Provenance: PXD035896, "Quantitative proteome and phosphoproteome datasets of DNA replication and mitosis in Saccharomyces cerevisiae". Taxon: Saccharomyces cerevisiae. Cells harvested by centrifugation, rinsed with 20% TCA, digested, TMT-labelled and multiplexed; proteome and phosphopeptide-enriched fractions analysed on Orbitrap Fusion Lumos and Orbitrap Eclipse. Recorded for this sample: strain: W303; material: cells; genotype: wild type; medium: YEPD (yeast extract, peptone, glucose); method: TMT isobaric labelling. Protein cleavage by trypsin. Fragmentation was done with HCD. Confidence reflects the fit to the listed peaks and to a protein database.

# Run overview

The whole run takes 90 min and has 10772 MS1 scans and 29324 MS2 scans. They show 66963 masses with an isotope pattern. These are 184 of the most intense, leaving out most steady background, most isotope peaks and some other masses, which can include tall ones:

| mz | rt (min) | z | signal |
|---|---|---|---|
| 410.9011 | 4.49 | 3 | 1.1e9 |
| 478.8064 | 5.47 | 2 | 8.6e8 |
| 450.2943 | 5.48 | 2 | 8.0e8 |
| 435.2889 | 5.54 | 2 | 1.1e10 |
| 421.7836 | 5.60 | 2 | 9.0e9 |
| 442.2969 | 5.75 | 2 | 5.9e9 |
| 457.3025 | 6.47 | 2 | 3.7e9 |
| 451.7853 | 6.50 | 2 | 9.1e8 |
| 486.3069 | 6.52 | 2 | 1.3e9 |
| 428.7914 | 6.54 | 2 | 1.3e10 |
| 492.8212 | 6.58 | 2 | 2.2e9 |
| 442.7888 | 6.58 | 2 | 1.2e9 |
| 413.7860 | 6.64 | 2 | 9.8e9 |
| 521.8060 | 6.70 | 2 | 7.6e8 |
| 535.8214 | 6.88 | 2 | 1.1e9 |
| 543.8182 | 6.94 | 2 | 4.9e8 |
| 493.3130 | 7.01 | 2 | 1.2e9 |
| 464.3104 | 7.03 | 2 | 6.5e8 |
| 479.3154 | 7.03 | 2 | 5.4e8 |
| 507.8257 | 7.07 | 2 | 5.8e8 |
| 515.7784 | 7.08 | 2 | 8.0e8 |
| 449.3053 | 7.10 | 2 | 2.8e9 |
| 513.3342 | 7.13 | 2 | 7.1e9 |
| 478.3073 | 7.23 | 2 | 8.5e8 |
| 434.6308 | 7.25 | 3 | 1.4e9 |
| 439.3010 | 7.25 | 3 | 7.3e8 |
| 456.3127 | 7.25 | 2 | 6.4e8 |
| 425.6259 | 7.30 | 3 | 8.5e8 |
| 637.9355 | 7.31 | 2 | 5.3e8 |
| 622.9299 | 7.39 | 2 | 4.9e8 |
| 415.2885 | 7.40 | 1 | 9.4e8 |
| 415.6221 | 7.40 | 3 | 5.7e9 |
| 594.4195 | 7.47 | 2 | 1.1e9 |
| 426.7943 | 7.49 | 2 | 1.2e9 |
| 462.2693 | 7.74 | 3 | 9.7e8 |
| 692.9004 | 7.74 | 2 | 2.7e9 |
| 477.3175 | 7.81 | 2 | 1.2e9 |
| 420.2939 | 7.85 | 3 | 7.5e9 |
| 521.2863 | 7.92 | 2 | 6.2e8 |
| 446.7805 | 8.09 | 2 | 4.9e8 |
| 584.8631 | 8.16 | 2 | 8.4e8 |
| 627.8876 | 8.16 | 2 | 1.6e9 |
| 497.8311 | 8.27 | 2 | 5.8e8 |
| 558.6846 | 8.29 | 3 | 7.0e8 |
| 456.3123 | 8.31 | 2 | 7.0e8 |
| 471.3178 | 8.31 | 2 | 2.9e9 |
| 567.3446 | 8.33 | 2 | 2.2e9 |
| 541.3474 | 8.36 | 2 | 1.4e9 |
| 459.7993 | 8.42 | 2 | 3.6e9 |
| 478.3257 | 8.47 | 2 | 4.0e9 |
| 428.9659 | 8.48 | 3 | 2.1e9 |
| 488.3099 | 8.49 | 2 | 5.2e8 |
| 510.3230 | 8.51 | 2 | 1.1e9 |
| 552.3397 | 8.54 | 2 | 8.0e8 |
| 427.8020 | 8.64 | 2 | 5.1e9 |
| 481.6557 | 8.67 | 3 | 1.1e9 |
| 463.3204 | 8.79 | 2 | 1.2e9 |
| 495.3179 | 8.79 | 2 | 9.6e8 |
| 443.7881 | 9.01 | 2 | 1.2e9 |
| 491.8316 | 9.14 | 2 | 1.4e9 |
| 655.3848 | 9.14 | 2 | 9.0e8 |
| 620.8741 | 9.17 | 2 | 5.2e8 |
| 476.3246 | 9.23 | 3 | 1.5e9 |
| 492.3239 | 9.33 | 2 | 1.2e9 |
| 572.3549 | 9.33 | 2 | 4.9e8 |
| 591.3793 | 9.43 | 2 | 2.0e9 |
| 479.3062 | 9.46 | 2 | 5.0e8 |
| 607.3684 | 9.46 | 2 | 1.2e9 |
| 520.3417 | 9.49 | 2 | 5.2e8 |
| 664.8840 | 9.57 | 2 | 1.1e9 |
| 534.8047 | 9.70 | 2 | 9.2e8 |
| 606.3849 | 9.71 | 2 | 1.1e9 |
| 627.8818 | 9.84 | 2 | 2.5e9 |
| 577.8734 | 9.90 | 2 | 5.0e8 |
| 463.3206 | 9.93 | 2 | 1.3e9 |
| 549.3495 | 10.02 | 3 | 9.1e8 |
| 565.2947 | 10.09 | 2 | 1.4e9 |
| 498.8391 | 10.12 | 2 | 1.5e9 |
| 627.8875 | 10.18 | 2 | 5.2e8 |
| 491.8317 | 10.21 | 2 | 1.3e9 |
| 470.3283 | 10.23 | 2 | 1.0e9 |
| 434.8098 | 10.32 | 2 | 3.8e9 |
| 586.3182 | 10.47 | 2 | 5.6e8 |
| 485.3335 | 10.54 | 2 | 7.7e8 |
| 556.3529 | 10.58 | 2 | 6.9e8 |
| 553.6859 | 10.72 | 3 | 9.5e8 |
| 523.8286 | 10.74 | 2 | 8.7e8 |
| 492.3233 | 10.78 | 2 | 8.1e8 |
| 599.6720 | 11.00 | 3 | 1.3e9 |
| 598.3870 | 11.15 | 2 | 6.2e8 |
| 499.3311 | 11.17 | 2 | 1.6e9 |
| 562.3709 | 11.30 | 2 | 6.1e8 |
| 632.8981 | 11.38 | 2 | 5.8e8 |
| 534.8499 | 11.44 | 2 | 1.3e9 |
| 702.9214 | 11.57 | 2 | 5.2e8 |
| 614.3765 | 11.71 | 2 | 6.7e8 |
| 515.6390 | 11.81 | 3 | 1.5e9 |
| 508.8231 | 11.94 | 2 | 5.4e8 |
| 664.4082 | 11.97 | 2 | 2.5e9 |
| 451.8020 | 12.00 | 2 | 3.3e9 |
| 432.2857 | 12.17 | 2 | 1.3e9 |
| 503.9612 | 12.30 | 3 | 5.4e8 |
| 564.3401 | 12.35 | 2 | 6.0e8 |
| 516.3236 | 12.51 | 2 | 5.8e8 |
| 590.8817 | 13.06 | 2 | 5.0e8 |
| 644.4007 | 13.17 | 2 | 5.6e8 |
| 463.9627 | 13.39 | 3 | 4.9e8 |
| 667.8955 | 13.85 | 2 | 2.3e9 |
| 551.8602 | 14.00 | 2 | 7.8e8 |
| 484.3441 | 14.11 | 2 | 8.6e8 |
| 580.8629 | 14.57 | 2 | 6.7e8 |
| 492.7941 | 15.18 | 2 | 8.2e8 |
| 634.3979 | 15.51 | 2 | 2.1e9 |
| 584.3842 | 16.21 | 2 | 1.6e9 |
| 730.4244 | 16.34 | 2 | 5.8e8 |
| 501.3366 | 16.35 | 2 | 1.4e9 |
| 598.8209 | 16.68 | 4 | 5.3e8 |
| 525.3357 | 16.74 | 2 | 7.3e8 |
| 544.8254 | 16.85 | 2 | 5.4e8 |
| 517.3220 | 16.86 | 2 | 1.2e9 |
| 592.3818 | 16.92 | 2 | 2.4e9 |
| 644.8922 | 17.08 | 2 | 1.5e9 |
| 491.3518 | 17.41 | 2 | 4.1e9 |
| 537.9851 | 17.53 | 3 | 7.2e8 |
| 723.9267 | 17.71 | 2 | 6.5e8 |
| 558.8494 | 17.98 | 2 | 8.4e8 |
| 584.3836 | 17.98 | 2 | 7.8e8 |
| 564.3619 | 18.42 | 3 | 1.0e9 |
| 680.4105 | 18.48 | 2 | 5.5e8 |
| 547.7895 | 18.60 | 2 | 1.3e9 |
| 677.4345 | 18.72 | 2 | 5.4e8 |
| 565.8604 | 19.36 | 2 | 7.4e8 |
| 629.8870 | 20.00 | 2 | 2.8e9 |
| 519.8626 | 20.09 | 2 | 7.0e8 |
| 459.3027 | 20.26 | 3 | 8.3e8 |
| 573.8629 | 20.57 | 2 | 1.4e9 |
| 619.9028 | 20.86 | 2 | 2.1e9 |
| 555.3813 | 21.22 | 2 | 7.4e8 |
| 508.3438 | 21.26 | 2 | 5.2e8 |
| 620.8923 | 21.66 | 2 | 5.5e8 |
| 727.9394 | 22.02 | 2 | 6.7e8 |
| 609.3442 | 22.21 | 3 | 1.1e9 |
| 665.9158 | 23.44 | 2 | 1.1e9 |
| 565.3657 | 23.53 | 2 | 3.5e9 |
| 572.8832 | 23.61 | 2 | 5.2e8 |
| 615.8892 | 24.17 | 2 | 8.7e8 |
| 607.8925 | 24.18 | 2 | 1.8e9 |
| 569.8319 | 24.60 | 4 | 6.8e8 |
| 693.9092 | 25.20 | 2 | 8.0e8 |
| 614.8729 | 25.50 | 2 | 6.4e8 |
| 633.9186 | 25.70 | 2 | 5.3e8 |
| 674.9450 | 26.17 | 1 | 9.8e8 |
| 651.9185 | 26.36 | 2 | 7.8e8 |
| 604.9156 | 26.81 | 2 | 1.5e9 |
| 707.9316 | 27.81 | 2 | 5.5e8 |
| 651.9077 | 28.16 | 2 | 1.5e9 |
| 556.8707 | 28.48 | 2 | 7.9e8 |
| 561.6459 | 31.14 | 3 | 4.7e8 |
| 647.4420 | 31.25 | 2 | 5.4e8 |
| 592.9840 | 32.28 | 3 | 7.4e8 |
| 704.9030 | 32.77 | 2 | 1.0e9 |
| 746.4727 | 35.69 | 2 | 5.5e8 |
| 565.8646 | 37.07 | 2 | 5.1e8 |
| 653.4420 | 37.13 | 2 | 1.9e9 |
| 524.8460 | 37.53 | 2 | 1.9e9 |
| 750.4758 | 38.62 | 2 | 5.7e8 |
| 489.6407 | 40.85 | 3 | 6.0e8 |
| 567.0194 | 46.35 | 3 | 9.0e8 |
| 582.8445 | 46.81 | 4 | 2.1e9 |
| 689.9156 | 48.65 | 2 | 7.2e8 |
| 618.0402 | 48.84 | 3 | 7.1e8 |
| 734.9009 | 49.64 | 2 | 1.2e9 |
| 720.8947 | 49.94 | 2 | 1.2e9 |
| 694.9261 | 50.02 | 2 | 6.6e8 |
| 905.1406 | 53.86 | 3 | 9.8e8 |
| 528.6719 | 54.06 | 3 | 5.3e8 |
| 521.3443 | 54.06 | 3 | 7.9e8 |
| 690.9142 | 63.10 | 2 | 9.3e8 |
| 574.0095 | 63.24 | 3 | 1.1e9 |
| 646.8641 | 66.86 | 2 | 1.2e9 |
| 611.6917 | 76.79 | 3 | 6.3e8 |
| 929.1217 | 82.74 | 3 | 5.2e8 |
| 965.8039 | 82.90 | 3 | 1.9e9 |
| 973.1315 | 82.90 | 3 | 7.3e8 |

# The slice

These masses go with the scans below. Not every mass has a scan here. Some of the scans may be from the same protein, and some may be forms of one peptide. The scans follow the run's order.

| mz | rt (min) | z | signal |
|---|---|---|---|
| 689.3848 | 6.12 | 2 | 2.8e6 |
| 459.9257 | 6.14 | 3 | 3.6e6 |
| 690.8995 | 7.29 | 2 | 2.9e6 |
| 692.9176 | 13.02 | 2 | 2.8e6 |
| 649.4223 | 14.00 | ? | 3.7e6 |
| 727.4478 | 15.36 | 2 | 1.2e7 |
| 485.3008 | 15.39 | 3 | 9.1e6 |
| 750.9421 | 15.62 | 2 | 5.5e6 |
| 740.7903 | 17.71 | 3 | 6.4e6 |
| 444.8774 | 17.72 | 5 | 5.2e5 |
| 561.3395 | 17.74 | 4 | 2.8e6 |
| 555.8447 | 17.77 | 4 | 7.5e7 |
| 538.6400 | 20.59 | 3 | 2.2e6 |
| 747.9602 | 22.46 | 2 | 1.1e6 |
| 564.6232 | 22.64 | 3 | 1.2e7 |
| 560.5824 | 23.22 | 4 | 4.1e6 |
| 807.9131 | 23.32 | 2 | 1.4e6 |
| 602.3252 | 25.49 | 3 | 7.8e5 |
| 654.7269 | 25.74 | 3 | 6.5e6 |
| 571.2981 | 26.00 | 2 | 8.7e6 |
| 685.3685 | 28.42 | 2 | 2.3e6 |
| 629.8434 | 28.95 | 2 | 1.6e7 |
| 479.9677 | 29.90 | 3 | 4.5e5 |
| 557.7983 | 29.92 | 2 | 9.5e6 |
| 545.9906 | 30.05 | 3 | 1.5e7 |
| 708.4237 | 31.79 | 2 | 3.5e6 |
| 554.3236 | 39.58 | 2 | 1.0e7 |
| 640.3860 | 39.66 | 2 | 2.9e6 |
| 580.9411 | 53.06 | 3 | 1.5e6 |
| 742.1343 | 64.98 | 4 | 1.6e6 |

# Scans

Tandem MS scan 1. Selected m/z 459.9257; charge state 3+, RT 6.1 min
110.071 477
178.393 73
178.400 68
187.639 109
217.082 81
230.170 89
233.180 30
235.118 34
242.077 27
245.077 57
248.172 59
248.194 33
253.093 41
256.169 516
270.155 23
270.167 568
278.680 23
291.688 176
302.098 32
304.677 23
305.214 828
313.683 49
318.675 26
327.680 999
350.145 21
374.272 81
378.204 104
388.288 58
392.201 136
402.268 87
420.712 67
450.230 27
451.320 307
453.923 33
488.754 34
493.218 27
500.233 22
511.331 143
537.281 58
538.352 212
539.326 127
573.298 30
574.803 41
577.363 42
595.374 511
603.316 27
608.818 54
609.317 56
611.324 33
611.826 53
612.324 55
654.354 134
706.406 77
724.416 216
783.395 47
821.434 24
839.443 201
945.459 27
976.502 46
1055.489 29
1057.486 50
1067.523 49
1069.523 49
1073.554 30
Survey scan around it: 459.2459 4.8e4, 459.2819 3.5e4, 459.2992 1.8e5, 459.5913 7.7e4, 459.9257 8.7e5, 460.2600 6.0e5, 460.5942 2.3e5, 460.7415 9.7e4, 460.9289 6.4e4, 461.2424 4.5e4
Candidate: (+304.21)-PHDEGSK(+304.21)
How sure: 99%
From: Large ribosomal subunit protein eL27A (RPL27A, P0C2H6) (or a close relative)
Fragment matches: imm(H) (110.071); internal-DE-CO (217.082); internal-DE (245.077); internal-HD (253.093); b2++ (270.167); internal-DEG (302.098); cleaved tag (305.214); b3-H2O++ (318.675); b3++ (327.680); a1 (374.272); b4++ (392.201); b1 (402.268); b5++ (420.712); y1 (451.320); prec-H2O+++ (453.923); y6++ (488.754); a2 (511.331); y2 (538.352); b2 (539.326); y3-H2O (577.363); y3 (595.374); b3 (654.354); y4-H2O (706.406); y4 (724.416); b4 (783.395); y5-H2O (821.434); y5 (839.443); y6 (976.502)

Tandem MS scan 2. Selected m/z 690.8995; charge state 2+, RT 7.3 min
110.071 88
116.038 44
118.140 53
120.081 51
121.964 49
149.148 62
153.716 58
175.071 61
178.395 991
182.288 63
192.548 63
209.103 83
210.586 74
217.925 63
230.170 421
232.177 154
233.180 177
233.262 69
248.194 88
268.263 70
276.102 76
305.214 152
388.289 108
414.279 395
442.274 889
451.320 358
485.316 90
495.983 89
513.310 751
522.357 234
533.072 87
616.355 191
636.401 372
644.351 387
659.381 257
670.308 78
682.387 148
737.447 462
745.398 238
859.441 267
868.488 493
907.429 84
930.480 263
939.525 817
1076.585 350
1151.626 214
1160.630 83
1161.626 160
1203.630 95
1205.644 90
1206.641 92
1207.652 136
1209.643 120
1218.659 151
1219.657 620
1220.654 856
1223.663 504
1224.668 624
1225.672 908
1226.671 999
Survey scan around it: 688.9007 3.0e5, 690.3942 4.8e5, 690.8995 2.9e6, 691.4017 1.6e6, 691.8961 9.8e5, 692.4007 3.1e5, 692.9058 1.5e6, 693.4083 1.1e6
Candidate: (+304.21)-HAMTNAK(+304.21)
How sure: 99%
From: ATP synthase subunit d, mitochondrial (ATP7, P30902)
Fragment matches: imm(H) (110.071); cleaved tag (305.214); a1 (414.279); b1 (442.274); y1 (451.320); a2 (485.316); b2 (513.310); y2 (522.357); a3 (616.355); y3 (636.401); b3 (644.351); prec-NH3++ (682.387); y4 (737.447); b4 (745.398); b5 (859.441); y5 (868.488); b6 (930.480); y6 (939.525)

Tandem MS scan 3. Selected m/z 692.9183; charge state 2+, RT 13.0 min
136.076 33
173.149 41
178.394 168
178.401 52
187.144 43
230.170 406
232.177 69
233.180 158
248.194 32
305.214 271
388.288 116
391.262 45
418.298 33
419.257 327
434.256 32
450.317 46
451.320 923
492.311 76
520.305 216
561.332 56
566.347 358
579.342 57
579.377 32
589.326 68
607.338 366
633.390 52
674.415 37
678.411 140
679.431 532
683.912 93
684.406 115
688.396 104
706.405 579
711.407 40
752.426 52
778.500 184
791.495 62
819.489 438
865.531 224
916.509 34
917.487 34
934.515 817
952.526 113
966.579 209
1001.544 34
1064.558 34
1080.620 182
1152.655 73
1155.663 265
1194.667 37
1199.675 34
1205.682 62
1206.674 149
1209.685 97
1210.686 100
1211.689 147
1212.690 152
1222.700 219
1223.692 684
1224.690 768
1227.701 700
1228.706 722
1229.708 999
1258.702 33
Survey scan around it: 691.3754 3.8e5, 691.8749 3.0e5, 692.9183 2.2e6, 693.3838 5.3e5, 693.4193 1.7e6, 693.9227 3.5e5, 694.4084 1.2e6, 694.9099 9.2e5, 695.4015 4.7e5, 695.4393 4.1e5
Candidate: (+304.21)-NTSVIDK(+304.21)
How sure: 99%
From: ATP synthase subunit d, mitochondrial (ATP7, P30902)
Fragment matches: cleaved tag (305.214); a1 (391.262); b1 (419.257); y1 (451.320); a2 (492.311); b2 (520.305); y2 (566.347); a3 (579.342); b3-H2O (589.326); b3 (607.338); a4 (678.411); y3 (679.431); prec-H2O++ (683.912); prec-NH3++ (684.406); b4-H2O (688.396); b4 (706.405); y4 (778.500); a5 (791.495); b5 (819.489); y5 (865.531); b6-H2O (916.509); b6-NH3 (917.487); b6 (934.515); y6 (966.579)

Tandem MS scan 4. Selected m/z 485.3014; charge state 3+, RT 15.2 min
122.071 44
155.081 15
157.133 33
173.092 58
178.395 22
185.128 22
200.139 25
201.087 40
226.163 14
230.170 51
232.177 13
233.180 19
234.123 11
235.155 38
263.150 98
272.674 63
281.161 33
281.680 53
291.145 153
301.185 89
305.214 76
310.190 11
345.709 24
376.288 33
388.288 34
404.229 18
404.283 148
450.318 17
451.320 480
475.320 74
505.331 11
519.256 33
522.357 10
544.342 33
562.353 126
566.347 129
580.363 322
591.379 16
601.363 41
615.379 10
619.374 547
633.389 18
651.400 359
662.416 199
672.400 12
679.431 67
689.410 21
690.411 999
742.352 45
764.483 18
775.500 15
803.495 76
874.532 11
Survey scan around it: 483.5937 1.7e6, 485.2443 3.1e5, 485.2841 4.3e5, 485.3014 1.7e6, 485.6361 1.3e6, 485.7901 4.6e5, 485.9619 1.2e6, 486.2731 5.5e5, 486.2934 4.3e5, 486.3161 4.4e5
Candidate: (+304.21)-VASGAIAEK(+304.21)
How sure: 99%
From: Chorismate synthase ARO2 (ARO2, P28777)
Fragment matches: internal-AI-CO (157.133); internal-AE-CO (173.092); internal-AI (185.128); internal-AE (201.087); y1++ (226.163); y2-H2O++ (281.680); cleaved tag (305.214); a1 (376.288); b1 (404.283); y1 (451.320); b2 (475.320); b3-H2O (544.342); b3 (562.353); y2 (580.363); a4 (591.379); b4-H2O (601.363); b4 (619.374); y3-H2O (633.389); y3 (651.400); a5 (662.416); b5-H2O (672.400); b5 (690.411); y4 (764.483); a6 (775.500); b6 (803.495); b7 (874.532)

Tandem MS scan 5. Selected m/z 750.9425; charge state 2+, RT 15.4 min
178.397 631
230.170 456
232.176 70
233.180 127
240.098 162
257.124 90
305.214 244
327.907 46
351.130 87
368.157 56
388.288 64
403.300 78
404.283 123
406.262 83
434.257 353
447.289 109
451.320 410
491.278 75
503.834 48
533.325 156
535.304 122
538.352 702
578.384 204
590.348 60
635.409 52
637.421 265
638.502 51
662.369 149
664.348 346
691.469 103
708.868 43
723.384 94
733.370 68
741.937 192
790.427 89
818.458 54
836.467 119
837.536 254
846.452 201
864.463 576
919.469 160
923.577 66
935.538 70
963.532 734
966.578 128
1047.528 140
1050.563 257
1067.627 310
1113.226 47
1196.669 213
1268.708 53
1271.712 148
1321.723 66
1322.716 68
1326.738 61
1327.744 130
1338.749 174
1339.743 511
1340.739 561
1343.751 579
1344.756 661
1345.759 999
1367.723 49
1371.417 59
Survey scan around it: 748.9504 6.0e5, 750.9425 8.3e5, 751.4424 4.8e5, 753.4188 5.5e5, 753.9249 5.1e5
Candidate: (+304.21)-ETESLVSK(+304.21)
How sure: 99%
From: ATP synthase subunit d, mitochondrial (ATP7, P30902)
Fragment matches: cleaved tag (305.214); a1 (406.262); b1 (434.257); y1 (451.320); b2 (535.304); y2 (538.352); y3 (637.421); b3 (664.348); b4-H2O (733.370); prec-H2O++ (741.937); a5 (836.467); y5 (837.536); b5-H2O (846.452); b5 (864.463); a6 (935.538); b6 (963.532); y6 (966.578); b7 (1050.563); y7 (1067.627)

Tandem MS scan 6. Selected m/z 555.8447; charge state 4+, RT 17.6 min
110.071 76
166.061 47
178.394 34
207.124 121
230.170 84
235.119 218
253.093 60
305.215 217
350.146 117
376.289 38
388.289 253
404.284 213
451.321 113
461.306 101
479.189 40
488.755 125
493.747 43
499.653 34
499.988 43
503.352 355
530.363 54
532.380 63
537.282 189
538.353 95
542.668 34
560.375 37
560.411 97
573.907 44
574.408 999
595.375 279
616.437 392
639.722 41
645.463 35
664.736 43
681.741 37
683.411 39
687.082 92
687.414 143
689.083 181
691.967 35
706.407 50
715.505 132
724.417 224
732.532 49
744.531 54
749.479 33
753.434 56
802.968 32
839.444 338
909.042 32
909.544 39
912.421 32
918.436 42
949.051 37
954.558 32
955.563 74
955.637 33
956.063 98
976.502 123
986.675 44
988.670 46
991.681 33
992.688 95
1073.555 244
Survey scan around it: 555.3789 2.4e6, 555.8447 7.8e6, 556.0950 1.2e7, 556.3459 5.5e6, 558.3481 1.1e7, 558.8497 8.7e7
Against scan 1, the neutral mass is about 842.59 Da heavier. Recurring here: that scan's y1, y2, y3, y4, y5, y6 and y6++.
Candidate: (+304.21)-VVIVK(+304.21)PHDEGSK(+304.21)
How sure: 99%
From: Large ribosomal subunit protein eL27A (RPL27A, P0C2H6) (or a close relative)
Fragment matches: imm(H) (110.071); internal-PH-CO (207.124); internal-PH (235.119); internal-HD (253.093); cleaved tag (305.215); internal-PHD (350.146); a1 (376.289); b1 (404.284); y1 (451.321); b7+++ (461.306); internal-PHDE (479.189); y6++ (488.755); b8+++ (499.653); b8+++ isotope (499.988); b2 (503.352); internal-K(+304.21)P (530.363); internal-VK(+304.21) (532.380); y7++ (537.282); y2 (538.353); b9+++ (542.668); b5++ (574.408); y3 (595.375); b3 (616.437); internal-IVK(+304.21) (645.463); y4-H2O (706.407); b4 (715.505); y4 (724.417); internal-VIVK(+304.21) (744.531); y8++ (753.434); y9++ (802.968); y5 (839.444); y11++ (909.042); y11++ isotope (909.544); y6 (976.502); y7 (1073.555)

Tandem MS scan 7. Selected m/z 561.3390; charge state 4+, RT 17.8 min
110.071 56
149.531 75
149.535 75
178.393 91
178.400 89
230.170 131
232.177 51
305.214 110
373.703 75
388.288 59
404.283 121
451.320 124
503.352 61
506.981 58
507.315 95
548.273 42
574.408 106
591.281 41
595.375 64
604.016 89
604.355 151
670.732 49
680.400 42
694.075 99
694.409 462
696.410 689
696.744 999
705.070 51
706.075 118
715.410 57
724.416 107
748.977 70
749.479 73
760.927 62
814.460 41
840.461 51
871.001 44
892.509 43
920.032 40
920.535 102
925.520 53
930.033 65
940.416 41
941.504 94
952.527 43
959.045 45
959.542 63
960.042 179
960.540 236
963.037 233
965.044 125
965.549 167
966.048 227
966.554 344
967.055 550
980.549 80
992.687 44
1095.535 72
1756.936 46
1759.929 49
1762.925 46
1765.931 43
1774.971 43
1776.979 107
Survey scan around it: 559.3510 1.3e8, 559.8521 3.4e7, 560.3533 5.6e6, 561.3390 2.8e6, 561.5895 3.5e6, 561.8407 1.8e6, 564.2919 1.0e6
Candidate: (+304.21)-VVIVK(+304.21)PHDEGSK(+304.21) with a sodium ion in place of a proton (+21.982 Da) (unlocalised)
How sure: 40%
From: Large ribosomal subunit protein eL27A (RPL27A, P0C2H6) (or a close relative), if the peptide is right
Fragment matches: imm(H) (110.071); cleaved tag (305.214); y4++ (373.703); b1 (404.283); y1 (451.320); b2 (503.352); y7++ (548.273); b5++ (574.408); y3 (595.375); b8++ (748.977); b8++ isotope (749.479); y11++ (920.032); y7 (1095.535)

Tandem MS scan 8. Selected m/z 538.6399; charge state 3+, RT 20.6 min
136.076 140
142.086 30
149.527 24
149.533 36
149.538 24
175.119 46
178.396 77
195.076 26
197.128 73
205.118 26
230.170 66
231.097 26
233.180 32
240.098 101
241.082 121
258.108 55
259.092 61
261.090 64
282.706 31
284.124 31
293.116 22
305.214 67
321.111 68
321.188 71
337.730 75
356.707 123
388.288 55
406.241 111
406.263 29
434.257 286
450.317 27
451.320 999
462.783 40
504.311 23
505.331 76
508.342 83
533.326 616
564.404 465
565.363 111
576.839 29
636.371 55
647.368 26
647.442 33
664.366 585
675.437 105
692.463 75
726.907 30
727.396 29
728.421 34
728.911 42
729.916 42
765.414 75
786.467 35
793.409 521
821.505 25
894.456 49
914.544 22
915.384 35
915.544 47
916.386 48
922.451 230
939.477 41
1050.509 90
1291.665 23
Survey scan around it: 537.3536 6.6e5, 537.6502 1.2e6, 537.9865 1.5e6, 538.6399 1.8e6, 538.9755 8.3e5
Candidate: (+304.21)-EVMEEQLK(+304.21)
How sure: 99%
From: Ribosomal RNA-processing protein 17 (RRP17, Q04031)
Fragment matches: internal-EE-CO (231.097); internal-EQ-H2O (240.098); internal-EE-H2O (241.082); internal-EQ (258.108); internal-EE (259.092); internal-ME (261.090); y2++ (282.706); cleaved tag (305.214); a1 (406.263); b1 (434.257); y1 (451.320); a2 (505.331); b2 (533.326); y2 (564.404); a3 (636.371); b3 (664.366); y3-NH3 (675.437); y3 (692.463); a4 (765.414); b4 (793.409); y4 (821.505); a5 (894.456); b5 (922.451); b6 (1050.509)

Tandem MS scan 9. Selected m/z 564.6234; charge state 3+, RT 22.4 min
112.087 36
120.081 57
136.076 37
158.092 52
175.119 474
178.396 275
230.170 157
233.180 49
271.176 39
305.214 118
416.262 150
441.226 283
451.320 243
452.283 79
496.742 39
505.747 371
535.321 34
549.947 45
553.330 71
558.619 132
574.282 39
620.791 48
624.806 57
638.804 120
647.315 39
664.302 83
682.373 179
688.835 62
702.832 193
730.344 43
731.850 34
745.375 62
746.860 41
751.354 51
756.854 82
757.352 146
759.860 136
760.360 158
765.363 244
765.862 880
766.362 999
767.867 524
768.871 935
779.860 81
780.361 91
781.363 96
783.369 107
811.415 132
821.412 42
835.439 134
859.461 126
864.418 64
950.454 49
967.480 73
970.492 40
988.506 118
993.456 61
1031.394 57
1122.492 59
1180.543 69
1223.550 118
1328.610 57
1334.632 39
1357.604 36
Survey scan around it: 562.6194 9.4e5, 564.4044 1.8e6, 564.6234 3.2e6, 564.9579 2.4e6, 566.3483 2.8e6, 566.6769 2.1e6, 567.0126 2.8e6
Candidate: (+304.21)-FTEESINEQIR with a sodium ion in place of a proton (+21.982 Da) (unlocalised)
How sure: 90%
From: Cytochrome B pre-mRNA-processing protein 6 (CBP6, P07253)
Fragment matches: imm(R-NH3) (112.087); imm(F) (120.081); y1-NH3 (158.092); y1 (175.119); y2-NH3 (271.176); cleaved tag (305.214); y3 (416.262); y7++ (441.226); b1 (452.283); y8-H2O++ (496.742); y8++ (505.747); b2-H2O (535.321); b2 (553.330); prec-H2O+++ (558.619); y10++ (620.791); y5-NH3 (664.302); b3 (682.373); b4 (811.415); y7-NH3 (864.418); y8-NH3 (993.456); y10-NH3 (1223.550)

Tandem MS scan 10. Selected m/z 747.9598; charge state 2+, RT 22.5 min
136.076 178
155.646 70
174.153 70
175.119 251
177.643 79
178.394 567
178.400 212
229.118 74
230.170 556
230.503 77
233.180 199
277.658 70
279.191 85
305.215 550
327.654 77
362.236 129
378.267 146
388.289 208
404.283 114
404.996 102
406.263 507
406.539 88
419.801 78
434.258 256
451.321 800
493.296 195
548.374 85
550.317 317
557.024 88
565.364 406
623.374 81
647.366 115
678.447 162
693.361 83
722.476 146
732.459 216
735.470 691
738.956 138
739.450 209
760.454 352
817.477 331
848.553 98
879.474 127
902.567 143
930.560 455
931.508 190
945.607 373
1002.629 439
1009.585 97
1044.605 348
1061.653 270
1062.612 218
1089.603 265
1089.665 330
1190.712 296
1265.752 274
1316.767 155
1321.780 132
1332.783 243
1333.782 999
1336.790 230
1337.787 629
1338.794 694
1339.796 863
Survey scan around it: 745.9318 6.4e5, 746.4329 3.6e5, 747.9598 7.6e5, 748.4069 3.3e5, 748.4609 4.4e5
Candidate: (+304.21)-TSGPLGLNK(+304.21)
How sure: 99%
From: Cytochrome B pre-mRNA-processing protein 6 (CBP6, P07253)
Fragment matches: cleaved tag (305.215); a1 (378.267); b1 (406.263); y1 (451.321); b2 (493.296); b3 (550.317); y2 (565.364); b4 (647.366); y3 (678.447); a5 (732.459); y4 (735.470); prec-H2O++ (738.956); prec-NH3++ (739.450); b5 (760.454); b6 (817.477); y5 (848.553); a7 (902.567); b7 (930.560); y6 (945.607); y7 (1002.629); b8 (1044.605); y8 (1089.665)

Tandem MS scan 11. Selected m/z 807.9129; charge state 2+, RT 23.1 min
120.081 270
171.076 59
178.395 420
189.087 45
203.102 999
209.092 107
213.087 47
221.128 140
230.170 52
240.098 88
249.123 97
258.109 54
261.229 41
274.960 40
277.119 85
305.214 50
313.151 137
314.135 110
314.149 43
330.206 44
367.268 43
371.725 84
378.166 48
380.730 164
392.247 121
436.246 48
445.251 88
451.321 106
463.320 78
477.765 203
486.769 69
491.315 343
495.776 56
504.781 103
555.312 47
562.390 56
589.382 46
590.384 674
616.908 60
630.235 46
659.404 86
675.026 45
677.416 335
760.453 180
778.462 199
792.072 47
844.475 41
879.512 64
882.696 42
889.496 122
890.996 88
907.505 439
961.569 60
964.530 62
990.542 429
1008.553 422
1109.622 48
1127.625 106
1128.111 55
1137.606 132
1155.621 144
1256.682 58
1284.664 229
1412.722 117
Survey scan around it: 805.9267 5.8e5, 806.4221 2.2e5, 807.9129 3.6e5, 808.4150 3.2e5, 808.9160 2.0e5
Candidate: (+304.21)-SVVSTETFEQPS
How sure: 99%
From: Large ribosomal subunit protein eL27A (RPL27A, P0C2H6) (or a close relative)
Fragment matches: imm(F) (120.081); internal-ST-H2O (171.076); internal-ST (189.087); y2 (203.102); internal-TF-CO (221.128); internal-EQ-H2O (240.098); internal-TF (249.123); internal-EQ (258.109); internal-FE (277.119); cleaved tag (305.214); y3-H2O (313.151); y3-NH3 (314.135); internal-ETF (378.166); b1 (392.247); a2 (463.320); b2 (491.315); a3 (562.390); b3 (590.384); b4-H2O (659.404); b4 (677.416); b5-H2O (760.453); b5 (778.462); a6 (879.512); b6-H2O (889.496); b6 (907.505); b7-H2O (990.542); b7 (1008.553); a8 (1127.625); b8-H2O (1137.606); b8 (1155.621); b9 (1284.664); b10 (1412.722)

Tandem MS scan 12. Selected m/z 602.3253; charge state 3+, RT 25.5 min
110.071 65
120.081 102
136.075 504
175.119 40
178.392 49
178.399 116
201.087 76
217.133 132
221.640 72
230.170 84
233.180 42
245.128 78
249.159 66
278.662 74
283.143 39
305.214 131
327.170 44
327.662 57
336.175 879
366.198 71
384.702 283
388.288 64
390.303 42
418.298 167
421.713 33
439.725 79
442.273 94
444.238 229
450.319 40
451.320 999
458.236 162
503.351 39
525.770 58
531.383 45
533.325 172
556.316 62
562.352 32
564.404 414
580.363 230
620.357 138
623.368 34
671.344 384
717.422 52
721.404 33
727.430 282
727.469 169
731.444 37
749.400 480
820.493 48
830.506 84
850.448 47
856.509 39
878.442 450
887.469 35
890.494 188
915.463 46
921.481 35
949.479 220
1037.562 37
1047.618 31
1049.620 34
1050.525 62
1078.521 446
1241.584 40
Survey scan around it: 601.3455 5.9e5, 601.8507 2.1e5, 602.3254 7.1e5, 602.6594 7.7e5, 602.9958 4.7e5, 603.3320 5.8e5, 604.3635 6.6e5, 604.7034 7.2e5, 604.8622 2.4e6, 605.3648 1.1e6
Candidate: (+304.21)-HNDPFYFEK(+304.21)
How sure: 99%
From: Chorismate synthase ARO2 (ARO2, P28777)
Fragment matches: imm(H) (110.071); imm(F) (120.081); imm(Y) (136.075); internal-PF-CO (217.133); b1++ (221.640); internal-PF (245.128); b2++ (278.662); cleaved tag (305.214); b3-H2O++ (327.170); b3-NH3++ (327.662); b3++ (336.175); b4++ (384.702); b1 (442.273); y1 (451.320); b5++ (458.236); b2 (556.316); y2-H2O (562.352); y2 (580.363); b3 (671.344); y3 (727.430); a5 (887.469); y4 (890.494); b5 (915.463); y5 (1037.562); b6 (1078.521)

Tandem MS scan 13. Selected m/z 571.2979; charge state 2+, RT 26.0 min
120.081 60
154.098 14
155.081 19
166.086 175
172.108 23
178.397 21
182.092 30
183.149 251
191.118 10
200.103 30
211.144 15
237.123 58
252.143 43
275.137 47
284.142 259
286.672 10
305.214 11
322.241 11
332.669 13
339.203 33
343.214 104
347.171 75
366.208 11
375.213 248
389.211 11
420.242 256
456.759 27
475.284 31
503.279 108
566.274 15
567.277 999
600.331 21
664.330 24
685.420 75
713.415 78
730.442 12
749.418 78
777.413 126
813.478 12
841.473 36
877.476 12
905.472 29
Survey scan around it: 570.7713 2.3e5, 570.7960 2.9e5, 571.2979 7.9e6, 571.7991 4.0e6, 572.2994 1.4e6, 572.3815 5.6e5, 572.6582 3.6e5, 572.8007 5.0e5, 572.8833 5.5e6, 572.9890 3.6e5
Candidate: (+304.21)-DM(+15.99)PIQAF
How sure: 99%
From: Beta-casein (CSN2, P02666, Bos taurus), a common contaminant
Fragment matches: imm(F) (120.081); y1 (166.086); internal-QA-CO (172.108); internal-PI-CO (183.149); internal-QA (200.103); internal-PI (211.144); y2 (237.123); cleaved tag (305.214); internal-PIQ (339.203); y3-H2O (347.171); b1 (420.242); b2-CH4SO (503.279); b2 (567.277); b3-CH4SO (600.331); b3 (664.330); b4-CH4SO (713.415); a4 (749.418); b4 (777.413); b5-CH4SO (841.473); a5 (877.476); b5 (905.472)

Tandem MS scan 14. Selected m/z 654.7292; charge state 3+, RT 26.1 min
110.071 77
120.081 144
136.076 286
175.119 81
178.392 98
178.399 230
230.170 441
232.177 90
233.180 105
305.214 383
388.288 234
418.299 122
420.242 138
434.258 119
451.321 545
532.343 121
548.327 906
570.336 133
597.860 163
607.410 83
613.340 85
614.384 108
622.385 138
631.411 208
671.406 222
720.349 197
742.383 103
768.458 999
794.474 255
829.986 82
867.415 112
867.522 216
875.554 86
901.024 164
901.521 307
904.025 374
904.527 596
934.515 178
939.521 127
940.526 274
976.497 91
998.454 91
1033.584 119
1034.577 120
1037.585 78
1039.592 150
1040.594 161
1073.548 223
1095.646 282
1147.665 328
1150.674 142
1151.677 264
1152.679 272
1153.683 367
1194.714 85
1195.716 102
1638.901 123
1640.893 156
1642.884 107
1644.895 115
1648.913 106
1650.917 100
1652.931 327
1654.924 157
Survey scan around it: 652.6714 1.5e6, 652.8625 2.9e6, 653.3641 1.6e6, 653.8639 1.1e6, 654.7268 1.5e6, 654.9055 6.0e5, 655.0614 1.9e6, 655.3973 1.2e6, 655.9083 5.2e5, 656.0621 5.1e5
Candidate: (+304.21)-GK(+304.21)WDVPGYK(+304.21)
How sure: 98%
From: ATP synthase subunit d, mitochondrial (ATP7, P30902)
Fragment matches: imm(Y) (136.076); cleaved tag (305.214); y1 (451.321); b4++ (548.327); b5++ (597.860); y2 (614.384); y3 (671.406); y4 (768.458); y5 (867.522); b4 (1095.646); b5 (1194.714); b5 isotope (1195.716)
Likely also present: (+304.21)-DGNEFMLK(+304.21)PPHGDGLPQR [z=4] - y1 (175.119); y5 (570.336); b4 (720.349); y7 (742.383); b5 (867.415); y9 (976.497); b6 (998.454); y10 (1073.548); b9 (1640.893)

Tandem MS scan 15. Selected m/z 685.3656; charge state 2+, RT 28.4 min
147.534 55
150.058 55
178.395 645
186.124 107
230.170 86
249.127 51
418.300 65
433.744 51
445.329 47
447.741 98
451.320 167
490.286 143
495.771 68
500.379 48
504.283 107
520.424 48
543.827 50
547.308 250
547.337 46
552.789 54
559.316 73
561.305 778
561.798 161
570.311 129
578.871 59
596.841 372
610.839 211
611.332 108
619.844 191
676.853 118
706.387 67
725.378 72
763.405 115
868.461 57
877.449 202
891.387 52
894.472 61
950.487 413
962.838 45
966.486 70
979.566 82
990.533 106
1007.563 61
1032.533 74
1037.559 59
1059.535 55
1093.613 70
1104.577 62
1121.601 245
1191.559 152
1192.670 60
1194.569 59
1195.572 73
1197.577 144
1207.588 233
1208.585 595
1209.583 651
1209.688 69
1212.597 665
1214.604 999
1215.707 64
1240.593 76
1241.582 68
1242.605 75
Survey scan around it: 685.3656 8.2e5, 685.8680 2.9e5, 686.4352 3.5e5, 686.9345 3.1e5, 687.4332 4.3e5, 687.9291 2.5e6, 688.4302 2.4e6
Candidate: (+304.21)-DRFGNLNVM
How sure: 95%
From: ATP synthase subunit d, mitochondrial (ATP7, P30902)
Fragment matches: y1 (150.058); y2 (249.127); b5++ (447.741); b6-NH3++ (495.771); b6++ (504.283); b7-NH3++ (552.789); b2-NH3 (559.316); b7++ (561.305); b8++ (610.839); prec-NH3++ (676.853); b3-NH3 (706.387); b4-NH3 (763.405); b5-NH3 (877.449); b5 (894.472); y8 (950.487); a6 (979.566); b6-NH3 (990.533); b6 (1007.563); a7 (1093.613); b7-NH3 (1104.577); b7 (1121.601)

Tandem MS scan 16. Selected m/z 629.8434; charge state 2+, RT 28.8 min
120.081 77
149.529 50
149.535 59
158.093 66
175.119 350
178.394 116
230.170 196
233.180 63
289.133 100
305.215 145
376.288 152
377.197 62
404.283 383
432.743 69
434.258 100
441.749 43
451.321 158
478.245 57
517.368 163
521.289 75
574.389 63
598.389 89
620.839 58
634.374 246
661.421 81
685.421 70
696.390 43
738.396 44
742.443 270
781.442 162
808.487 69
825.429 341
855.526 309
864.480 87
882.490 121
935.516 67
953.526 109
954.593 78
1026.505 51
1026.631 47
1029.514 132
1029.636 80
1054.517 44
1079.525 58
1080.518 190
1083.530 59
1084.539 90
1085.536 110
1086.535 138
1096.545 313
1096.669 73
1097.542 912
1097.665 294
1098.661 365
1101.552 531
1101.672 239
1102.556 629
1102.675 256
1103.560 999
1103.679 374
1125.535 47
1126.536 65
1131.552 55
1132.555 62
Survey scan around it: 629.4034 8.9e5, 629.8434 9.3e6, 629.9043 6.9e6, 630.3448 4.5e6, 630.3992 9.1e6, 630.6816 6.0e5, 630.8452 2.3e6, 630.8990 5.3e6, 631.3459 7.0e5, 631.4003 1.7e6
Candidate: (+304.21)-ESLFTAMR
How sure: 99%
From: Cytochrome B pre-mRNA-processing protein 6 (CBP6, P07253)
Fragment matches: imm(F) (120.081); y1-NH3 (158.093); y1 (175.119); y2-NH3 (289.133); cleaved tag (305.215); y3 (377.197); b1 (434.258); y4 (478.245); b2 (521.289); prec-H2O++ (620.839); b3 (634.374); y6 (738.396); b4 (781.442); y7 (825.429); b5-H2O (864.480); b5 (882.490); b6-H2O (935.516); b6 (953.526)

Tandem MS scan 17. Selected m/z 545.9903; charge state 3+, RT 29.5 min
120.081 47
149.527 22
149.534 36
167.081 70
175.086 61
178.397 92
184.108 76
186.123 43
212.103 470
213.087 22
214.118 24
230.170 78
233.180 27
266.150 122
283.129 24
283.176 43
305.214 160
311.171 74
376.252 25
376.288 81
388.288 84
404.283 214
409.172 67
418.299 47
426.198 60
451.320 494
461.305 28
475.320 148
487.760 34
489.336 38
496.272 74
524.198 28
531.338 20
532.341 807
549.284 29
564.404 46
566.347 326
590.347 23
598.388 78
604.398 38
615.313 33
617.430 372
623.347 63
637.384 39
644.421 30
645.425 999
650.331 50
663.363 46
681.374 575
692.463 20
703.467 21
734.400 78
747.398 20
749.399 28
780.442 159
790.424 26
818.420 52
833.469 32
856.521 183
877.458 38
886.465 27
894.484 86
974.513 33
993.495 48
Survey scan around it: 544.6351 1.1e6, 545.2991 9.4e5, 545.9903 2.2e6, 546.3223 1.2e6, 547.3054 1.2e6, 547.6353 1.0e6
Candidate: (+304.21)-VAGLPNVDDK(+304.21)
How sure: 99%
From: Cytochrome B pre-mRNA-processing protein 6 (CBP6, P07253)
Fragment matches: internal-PN-CO (184.108); internal-NV-CO (186.123); internal-PN (212.103); internal-NV (214.118); cleaved tag (305.214); internal-PNV (311.171); a1 (376.288); b1 (404.283); internal-PNVD (426.198); y1 (451.320); b2 (475.320); y6-NH3++ (487.760); y6++ (496.272); b3 (532.341); y2 (566.347); a4 (617.430); b4 (645.425); y3-H2O (663.363); y3 (681.374); y4 (780.442); b6 (856.521); y5-NH3 (877.458); y5 (894.484); y6-NH3 (974.513)

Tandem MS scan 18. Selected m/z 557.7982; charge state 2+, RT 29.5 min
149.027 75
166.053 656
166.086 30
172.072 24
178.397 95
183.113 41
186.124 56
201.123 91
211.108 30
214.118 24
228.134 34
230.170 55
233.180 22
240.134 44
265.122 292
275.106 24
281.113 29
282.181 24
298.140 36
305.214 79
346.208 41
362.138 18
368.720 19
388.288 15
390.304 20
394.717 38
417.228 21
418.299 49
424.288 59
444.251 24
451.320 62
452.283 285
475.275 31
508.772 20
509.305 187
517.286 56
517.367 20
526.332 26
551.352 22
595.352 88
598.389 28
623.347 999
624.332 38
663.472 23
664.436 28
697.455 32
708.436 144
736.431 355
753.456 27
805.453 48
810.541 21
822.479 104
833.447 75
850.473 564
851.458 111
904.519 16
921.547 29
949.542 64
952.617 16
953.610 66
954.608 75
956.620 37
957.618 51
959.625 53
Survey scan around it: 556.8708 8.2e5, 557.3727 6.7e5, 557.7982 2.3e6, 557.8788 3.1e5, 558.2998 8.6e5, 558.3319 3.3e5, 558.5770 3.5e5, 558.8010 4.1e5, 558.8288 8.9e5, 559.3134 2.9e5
Candidate: (+304.21)-FGNLNVM(+15.99)
How sure: 99%
From: ATP synthase subunit d, mitochondrial (ATP7, P30902)
Fragment matches: y1 (166.053); internal-GN (172.072); internal-NV-CO (186.124); y2-CH4SO (201.123); internal-NV (214.118); internal-NL (228.134); y2 (265.122); cleaved tag (305.214); y3-NH3 (362.138); a1 (424.288); b1 (452.283); b2 (509.305); a3 (595.352); b3 (623.347); a4 (708.436); b4 (736.431); a5 (822.479); b5-NH3 (833.447); b5 (850.473); a6 (921.547); b6 (949.542)

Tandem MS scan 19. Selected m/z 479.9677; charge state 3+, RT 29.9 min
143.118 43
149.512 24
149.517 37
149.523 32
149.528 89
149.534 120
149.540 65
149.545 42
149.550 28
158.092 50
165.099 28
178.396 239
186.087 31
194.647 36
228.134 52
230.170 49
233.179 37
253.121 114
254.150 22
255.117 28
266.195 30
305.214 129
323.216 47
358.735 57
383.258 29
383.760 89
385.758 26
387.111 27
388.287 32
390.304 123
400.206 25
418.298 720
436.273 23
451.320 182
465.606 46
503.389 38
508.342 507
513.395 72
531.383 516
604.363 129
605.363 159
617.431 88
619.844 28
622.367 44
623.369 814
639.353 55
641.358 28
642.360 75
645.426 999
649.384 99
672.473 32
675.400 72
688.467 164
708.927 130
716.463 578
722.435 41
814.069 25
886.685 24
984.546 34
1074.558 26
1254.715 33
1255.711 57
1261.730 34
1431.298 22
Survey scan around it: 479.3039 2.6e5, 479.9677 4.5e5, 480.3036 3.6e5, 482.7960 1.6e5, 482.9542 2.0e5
Candidate: (+304.21)-LINAVDGK(+304.21)
How sure: 99%
From: Cytochrome B pre-mRNA-processing protein 6 (CBP6, P07253)
Fragment matches: internal-NA-CO (158.092); internal-NA (186.087); internal-IN (228.134); cleaved tag (305.214); a1 (390.304); b1 (418.298); y1 (451.320); a2 (503.389); y2 (508.342); b2 (531.383); y3-H2O (605.363); a3 (617.431); y3 (623.369); b3 (645.426); a4 (688.467); b4 (716.463); y4 (722.435)

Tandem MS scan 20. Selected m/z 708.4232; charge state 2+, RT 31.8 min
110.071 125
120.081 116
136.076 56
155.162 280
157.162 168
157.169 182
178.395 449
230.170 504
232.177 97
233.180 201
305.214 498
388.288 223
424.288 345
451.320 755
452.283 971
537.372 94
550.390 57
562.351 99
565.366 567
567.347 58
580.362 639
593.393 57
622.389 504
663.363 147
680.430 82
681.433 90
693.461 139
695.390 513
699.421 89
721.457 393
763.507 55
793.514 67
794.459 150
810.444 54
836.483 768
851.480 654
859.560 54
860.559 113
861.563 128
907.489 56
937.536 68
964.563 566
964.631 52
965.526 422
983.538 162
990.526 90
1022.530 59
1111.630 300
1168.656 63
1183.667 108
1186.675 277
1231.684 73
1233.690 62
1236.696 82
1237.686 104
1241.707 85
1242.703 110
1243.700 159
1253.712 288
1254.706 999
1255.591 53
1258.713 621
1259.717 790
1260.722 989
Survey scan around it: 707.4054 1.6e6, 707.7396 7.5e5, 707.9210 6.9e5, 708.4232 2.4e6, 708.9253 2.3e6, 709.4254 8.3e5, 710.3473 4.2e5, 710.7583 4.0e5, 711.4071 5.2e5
Candidate: (+304.21)-FLGVDEK(+304.21)
How sure: 99%
From: Ribosomal RNA-processing protein 17 (RRP17, Q04031)
Fragment matches: imm(F) (120.081); cleaved tag (305.214); a1 (424.288); y1 (451.320); b1 (452.283); a2 (537.372); y2-H2O (562.351); b2 (565.366); y2 (580.362); b3 (622.389); a4 (693.461); y3 (695.390); prec-H2O++ (699.421); b4 (721.457); y4 (794.459); b5 (836.483); y5 (851.480); a6 (937.536); y6 (964.563); b6 (965.526)

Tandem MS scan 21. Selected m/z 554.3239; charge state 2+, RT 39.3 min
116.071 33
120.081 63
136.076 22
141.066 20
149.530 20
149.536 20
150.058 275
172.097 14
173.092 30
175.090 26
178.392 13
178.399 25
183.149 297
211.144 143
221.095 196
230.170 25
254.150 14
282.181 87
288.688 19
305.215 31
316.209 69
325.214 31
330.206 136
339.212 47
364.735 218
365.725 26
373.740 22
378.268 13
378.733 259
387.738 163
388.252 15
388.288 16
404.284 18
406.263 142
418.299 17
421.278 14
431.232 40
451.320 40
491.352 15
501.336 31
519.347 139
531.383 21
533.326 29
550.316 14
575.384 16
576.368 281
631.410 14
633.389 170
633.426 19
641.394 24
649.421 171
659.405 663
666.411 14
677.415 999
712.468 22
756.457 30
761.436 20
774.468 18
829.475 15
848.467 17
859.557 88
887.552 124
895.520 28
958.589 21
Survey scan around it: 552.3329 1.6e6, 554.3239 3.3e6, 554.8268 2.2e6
Candidate: (+304.21)-TLGTPIAM
How sure: 99%
From: Chorismate synthase ARO2 (ARO2, P28777)
Fragment matches: y1 (150.058); internal-PI-CO (183.149); internal-PI (211.144); y2 (221.095); internal-PIA (282.181); cleaved tag (305.215); a1 (378.268); b1 (406.263); y4 (431.232); a2 (491.352); b2-H2O (501.336); b2 (519.347); b3 (576.368); a4 (649.421); b4-H2O (659.405); b4 (677.415); b5-H2O (756.457); b5 (774.468); a6 (859.557); b6 (887.552); b7 (958.589)

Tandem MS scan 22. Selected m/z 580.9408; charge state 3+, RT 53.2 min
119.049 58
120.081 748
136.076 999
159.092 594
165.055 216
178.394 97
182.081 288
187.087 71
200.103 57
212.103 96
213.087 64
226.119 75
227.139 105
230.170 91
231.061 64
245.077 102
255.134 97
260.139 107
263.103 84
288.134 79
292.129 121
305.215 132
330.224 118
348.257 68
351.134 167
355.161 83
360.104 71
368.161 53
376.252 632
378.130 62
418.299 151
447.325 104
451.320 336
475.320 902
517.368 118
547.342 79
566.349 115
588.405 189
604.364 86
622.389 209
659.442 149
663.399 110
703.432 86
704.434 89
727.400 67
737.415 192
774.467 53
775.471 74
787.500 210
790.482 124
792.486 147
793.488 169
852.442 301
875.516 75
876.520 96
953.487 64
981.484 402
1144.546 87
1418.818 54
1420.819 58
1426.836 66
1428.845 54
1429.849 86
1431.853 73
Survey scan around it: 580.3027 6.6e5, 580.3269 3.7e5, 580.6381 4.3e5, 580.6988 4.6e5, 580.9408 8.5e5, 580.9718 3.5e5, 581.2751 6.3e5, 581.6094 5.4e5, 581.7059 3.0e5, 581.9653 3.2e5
Candidate: (+304.21)-AVFDDEYQTWY
How sure: 99%
From: WW domain-containing protein WWM1 (WWM1, P43582)
Fragment matches: imm(F) (120.081); imm(Y) (136.076); imm(W) (159.092); y1 (182.081); internal-DD (231.061); internal-DE (245.077); internal-TW-CO (260.139); internal-FD (263.103); internal-TW (288.134); internal-YQ (292.129); cleaved tag (305.215); a1 (348.257); internal-DDE (360.104); y2 (368.161); b1 (376.252); internal-FDD (378.130); a2 (447.325); b2 (475.320); b3 (622.389); b4 (737.415); b5 (852.442); a6 (953.487); b6 (981.484); b7 (1144.546)

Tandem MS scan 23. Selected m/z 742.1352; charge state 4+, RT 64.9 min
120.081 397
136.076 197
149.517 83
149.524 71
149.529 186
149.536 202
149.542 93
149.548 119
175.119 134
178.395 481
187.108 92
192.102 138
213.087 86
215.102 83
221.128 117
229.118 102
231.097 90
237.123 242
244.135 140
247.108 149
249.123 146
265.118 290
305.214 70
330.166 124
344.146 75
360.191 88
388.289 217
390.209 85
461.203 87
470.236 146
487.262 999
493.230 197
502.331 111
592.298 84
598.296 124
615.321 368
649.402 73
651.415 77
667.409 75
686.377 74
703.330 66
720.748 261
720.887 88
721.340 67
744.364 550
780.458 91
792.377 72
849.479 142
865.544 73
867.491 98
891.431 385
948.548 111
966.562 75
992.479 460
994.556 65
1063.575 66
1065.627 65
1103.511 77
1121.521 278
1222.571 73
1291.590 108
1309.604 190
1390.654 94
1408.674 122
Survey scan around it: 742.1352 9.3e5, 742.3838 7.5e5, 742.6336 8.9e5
Candidate: YTLDVEAFK(+304.21)SVVSTETFEQPSQR
How sure: 99%
From: Large ribosomal subunit protein eL27A (RPL27A, P0C2H6) (or a close relative)
Fragment matches: imm(F) (120.081); imm(Y) (136.076); y1 (175.119); internal-SV (187.108); internal-TE-H2O (213.087); internal-DV (215.102); internal-TF-CO (221.128); internal-LD (229.118); internal-TE (231.097); a2 (237.123); y4++ (244.135); b2-H2O (247.108); internal-TF (249.123); b2 (265.118); cleaved tag (305.214); internal-TLD (330.166); internal-DVE (344.146); b3-H2O (360.191); y3 (390.209); y4-NH3 (470.236); y4 (487.262); b4 (493.230); b5 (592.298); y5-NH3 (598.296); y5 (615.321); internal-FK(+304.21)S-H2O (649.402); internal-AFK(+304.21) (651.415); internal-FK(+304.21)S (667.409); b9++ (686.377); b6-H2O (703.330); b10-H2O++ (720.887); b6 (721.340); y6 (744.364); internal-EAFK(+304.21) (780.458); b7 (792.377); y7 (891.431); y8 (992.479); y9-H2O (1103.511); y9 (1121.521); y10 (1222.571); y11-H2O (1291.590); y11 (1309.604); y12-H2O (1390.654); y12 (1408.674)

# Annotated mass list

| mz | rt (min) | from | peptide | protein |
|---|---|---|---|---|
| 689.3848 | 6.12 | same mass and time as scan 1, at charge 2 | (+304.21)-PHDEGSK(+304.21) | RPL27A (or a close relative) |
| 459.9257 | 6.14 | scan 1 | (+304.21)-PHDEGSK(+304.21) | RPL27A (or a close relative) |
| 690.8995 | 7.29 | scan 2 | (+304.21)-HAMTNAK(+304.21) | ATP7 |
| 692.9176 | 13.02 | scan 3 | (+304.21)-NTSVIDK(+304.21) | ATP7 |
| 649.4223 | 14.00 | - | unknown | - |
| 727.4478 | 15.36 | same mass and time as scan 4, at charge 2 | (+304.21)-VASGAIAEK(+304.21) | ARO2 |
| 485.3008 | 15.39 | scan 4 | (+304.21)-VASGAIAEK(+304.21) | ARO2 |
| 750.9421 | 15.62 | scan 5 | (+304.21)-ETESLVSK(+304.21) | ATP7 |
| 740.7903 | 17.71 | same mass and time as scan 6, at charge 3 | (+304.21)-VVIVK(+304.21)PHDEGSK(+304.21) | RPL27A (or a close relative) |
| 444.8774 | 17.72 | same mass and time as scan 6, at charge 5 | (+304.21)-VVIVK(+304.21)PHDEGSK(+304.21) | RPL27A (or a close relative) |
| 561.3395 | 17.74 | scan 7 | (+304.21)-VVIVK(+304.21)PHDEGSK(+304.21) with a sodium ion in place of a proton (+21.982 Da); the site is not settled (only a guess) | RPL27A (or a close relative), if the peptide is right |
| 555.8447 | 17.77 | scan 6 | (+304.21)-VVIVK(+304.21)PHDEGSK(+304.21) | RPL27A (or a close relative) |
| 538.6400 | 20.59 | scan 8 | (+304.21)-EVMEEQLK(+304.21) | RRP17 |
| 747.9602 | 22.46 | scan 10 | (+304.21)-TSGPLGLNK(+304.21) | CBP6 |
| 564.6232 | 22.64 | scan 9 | (+304.21)-FTEESINEQIR + a sodium ion in place of a proton (+21.982 Da) (site open) | CBP6 |
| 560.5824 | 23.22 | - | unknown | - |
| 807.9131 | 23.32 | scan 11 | (+304.21)-SVVSTETFEQPS | RPL27A (or a close relative) |
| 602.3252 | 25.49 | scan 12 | (+304.21)-HNDPFYFEK(+304.21) | ARO2 |
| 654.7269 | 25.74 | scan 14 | (+304.21)-GK(+304.21)WDVPGYK(+304.21) | ATP7 |
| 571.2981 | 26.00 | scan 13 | (+304.21)-DM(+15.99)PIQAF | CSN2 of Bos taurus, a contaminant |
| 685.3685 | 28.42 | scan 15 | (+304.21)-DRFGNLNVM | ATP7 |
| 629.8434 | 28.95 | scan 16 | (+304.21)-ESLFTAMR | CBP6 |
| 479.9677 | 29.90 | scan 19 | (+304.21)-LINAVDGK(+304.21) | CBP6 |
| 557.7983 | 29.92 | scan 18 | (+304.21)-FGNLNVM(+15.99) | ATP7 |
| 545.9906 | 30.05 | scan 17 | (+304.21)-VAGLPNVDDK(+304.21) | CBP6 |
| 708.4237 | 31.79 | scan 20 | (+304.21)-FLGVDEK(+304.21) | RRP17 |
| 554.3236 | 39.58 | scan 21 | (+304.21)-TLGTPIAM | ARO2 |
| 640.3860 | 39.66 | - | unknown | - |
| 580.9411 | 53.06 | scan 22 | (+304.21)-AVFDDEYQTWY | WWM1 |
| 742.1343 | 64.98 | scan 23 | YTLDVEAFK(+304.21)SVVSTETFEQPSQR | RPL27A (or a close relative) |

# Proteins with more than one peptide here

- Scans 1, 6, 11 and 23: 4 peptides of Large ribosomal subunit protein eL27A (RPL27A, P0C2H6). These scans cover residues 23-34 and 85-107 of its 136 residues. Each could also come from a close relative. Scan 7 may belong here too.
- Scans 2, 3, 5, 14, 15 and 18: 6 peptides of ATP synthase subunit d, mitochondrial (ATP7, P30902). These scans cover residues 65-71, 99-113 and 157-174 of its 174 residues.
- Scans 4, 12 and 21: 3 peptides of Chorismate synthase ARO2 (ARO2, P28777). These scans cover residues 74-81, 133-141 and 271-279 of its 376 residues.
- Scans 8 and 20: 2 peptides of Ribosomal RNA-processing protein 17 (RRP17, Q04031). These scans cover residues 79-86 and 197-203 of its 235 residues.
- Scans 9, 10, 16, 17 and 19: 5 peptides of Cytochrome B pre-mRNA-processing protein 6 (CBP6, P07253). These scans cover residues 43-52, 73-81, 96-106, 139-146 and 149-156 of its 162 residues.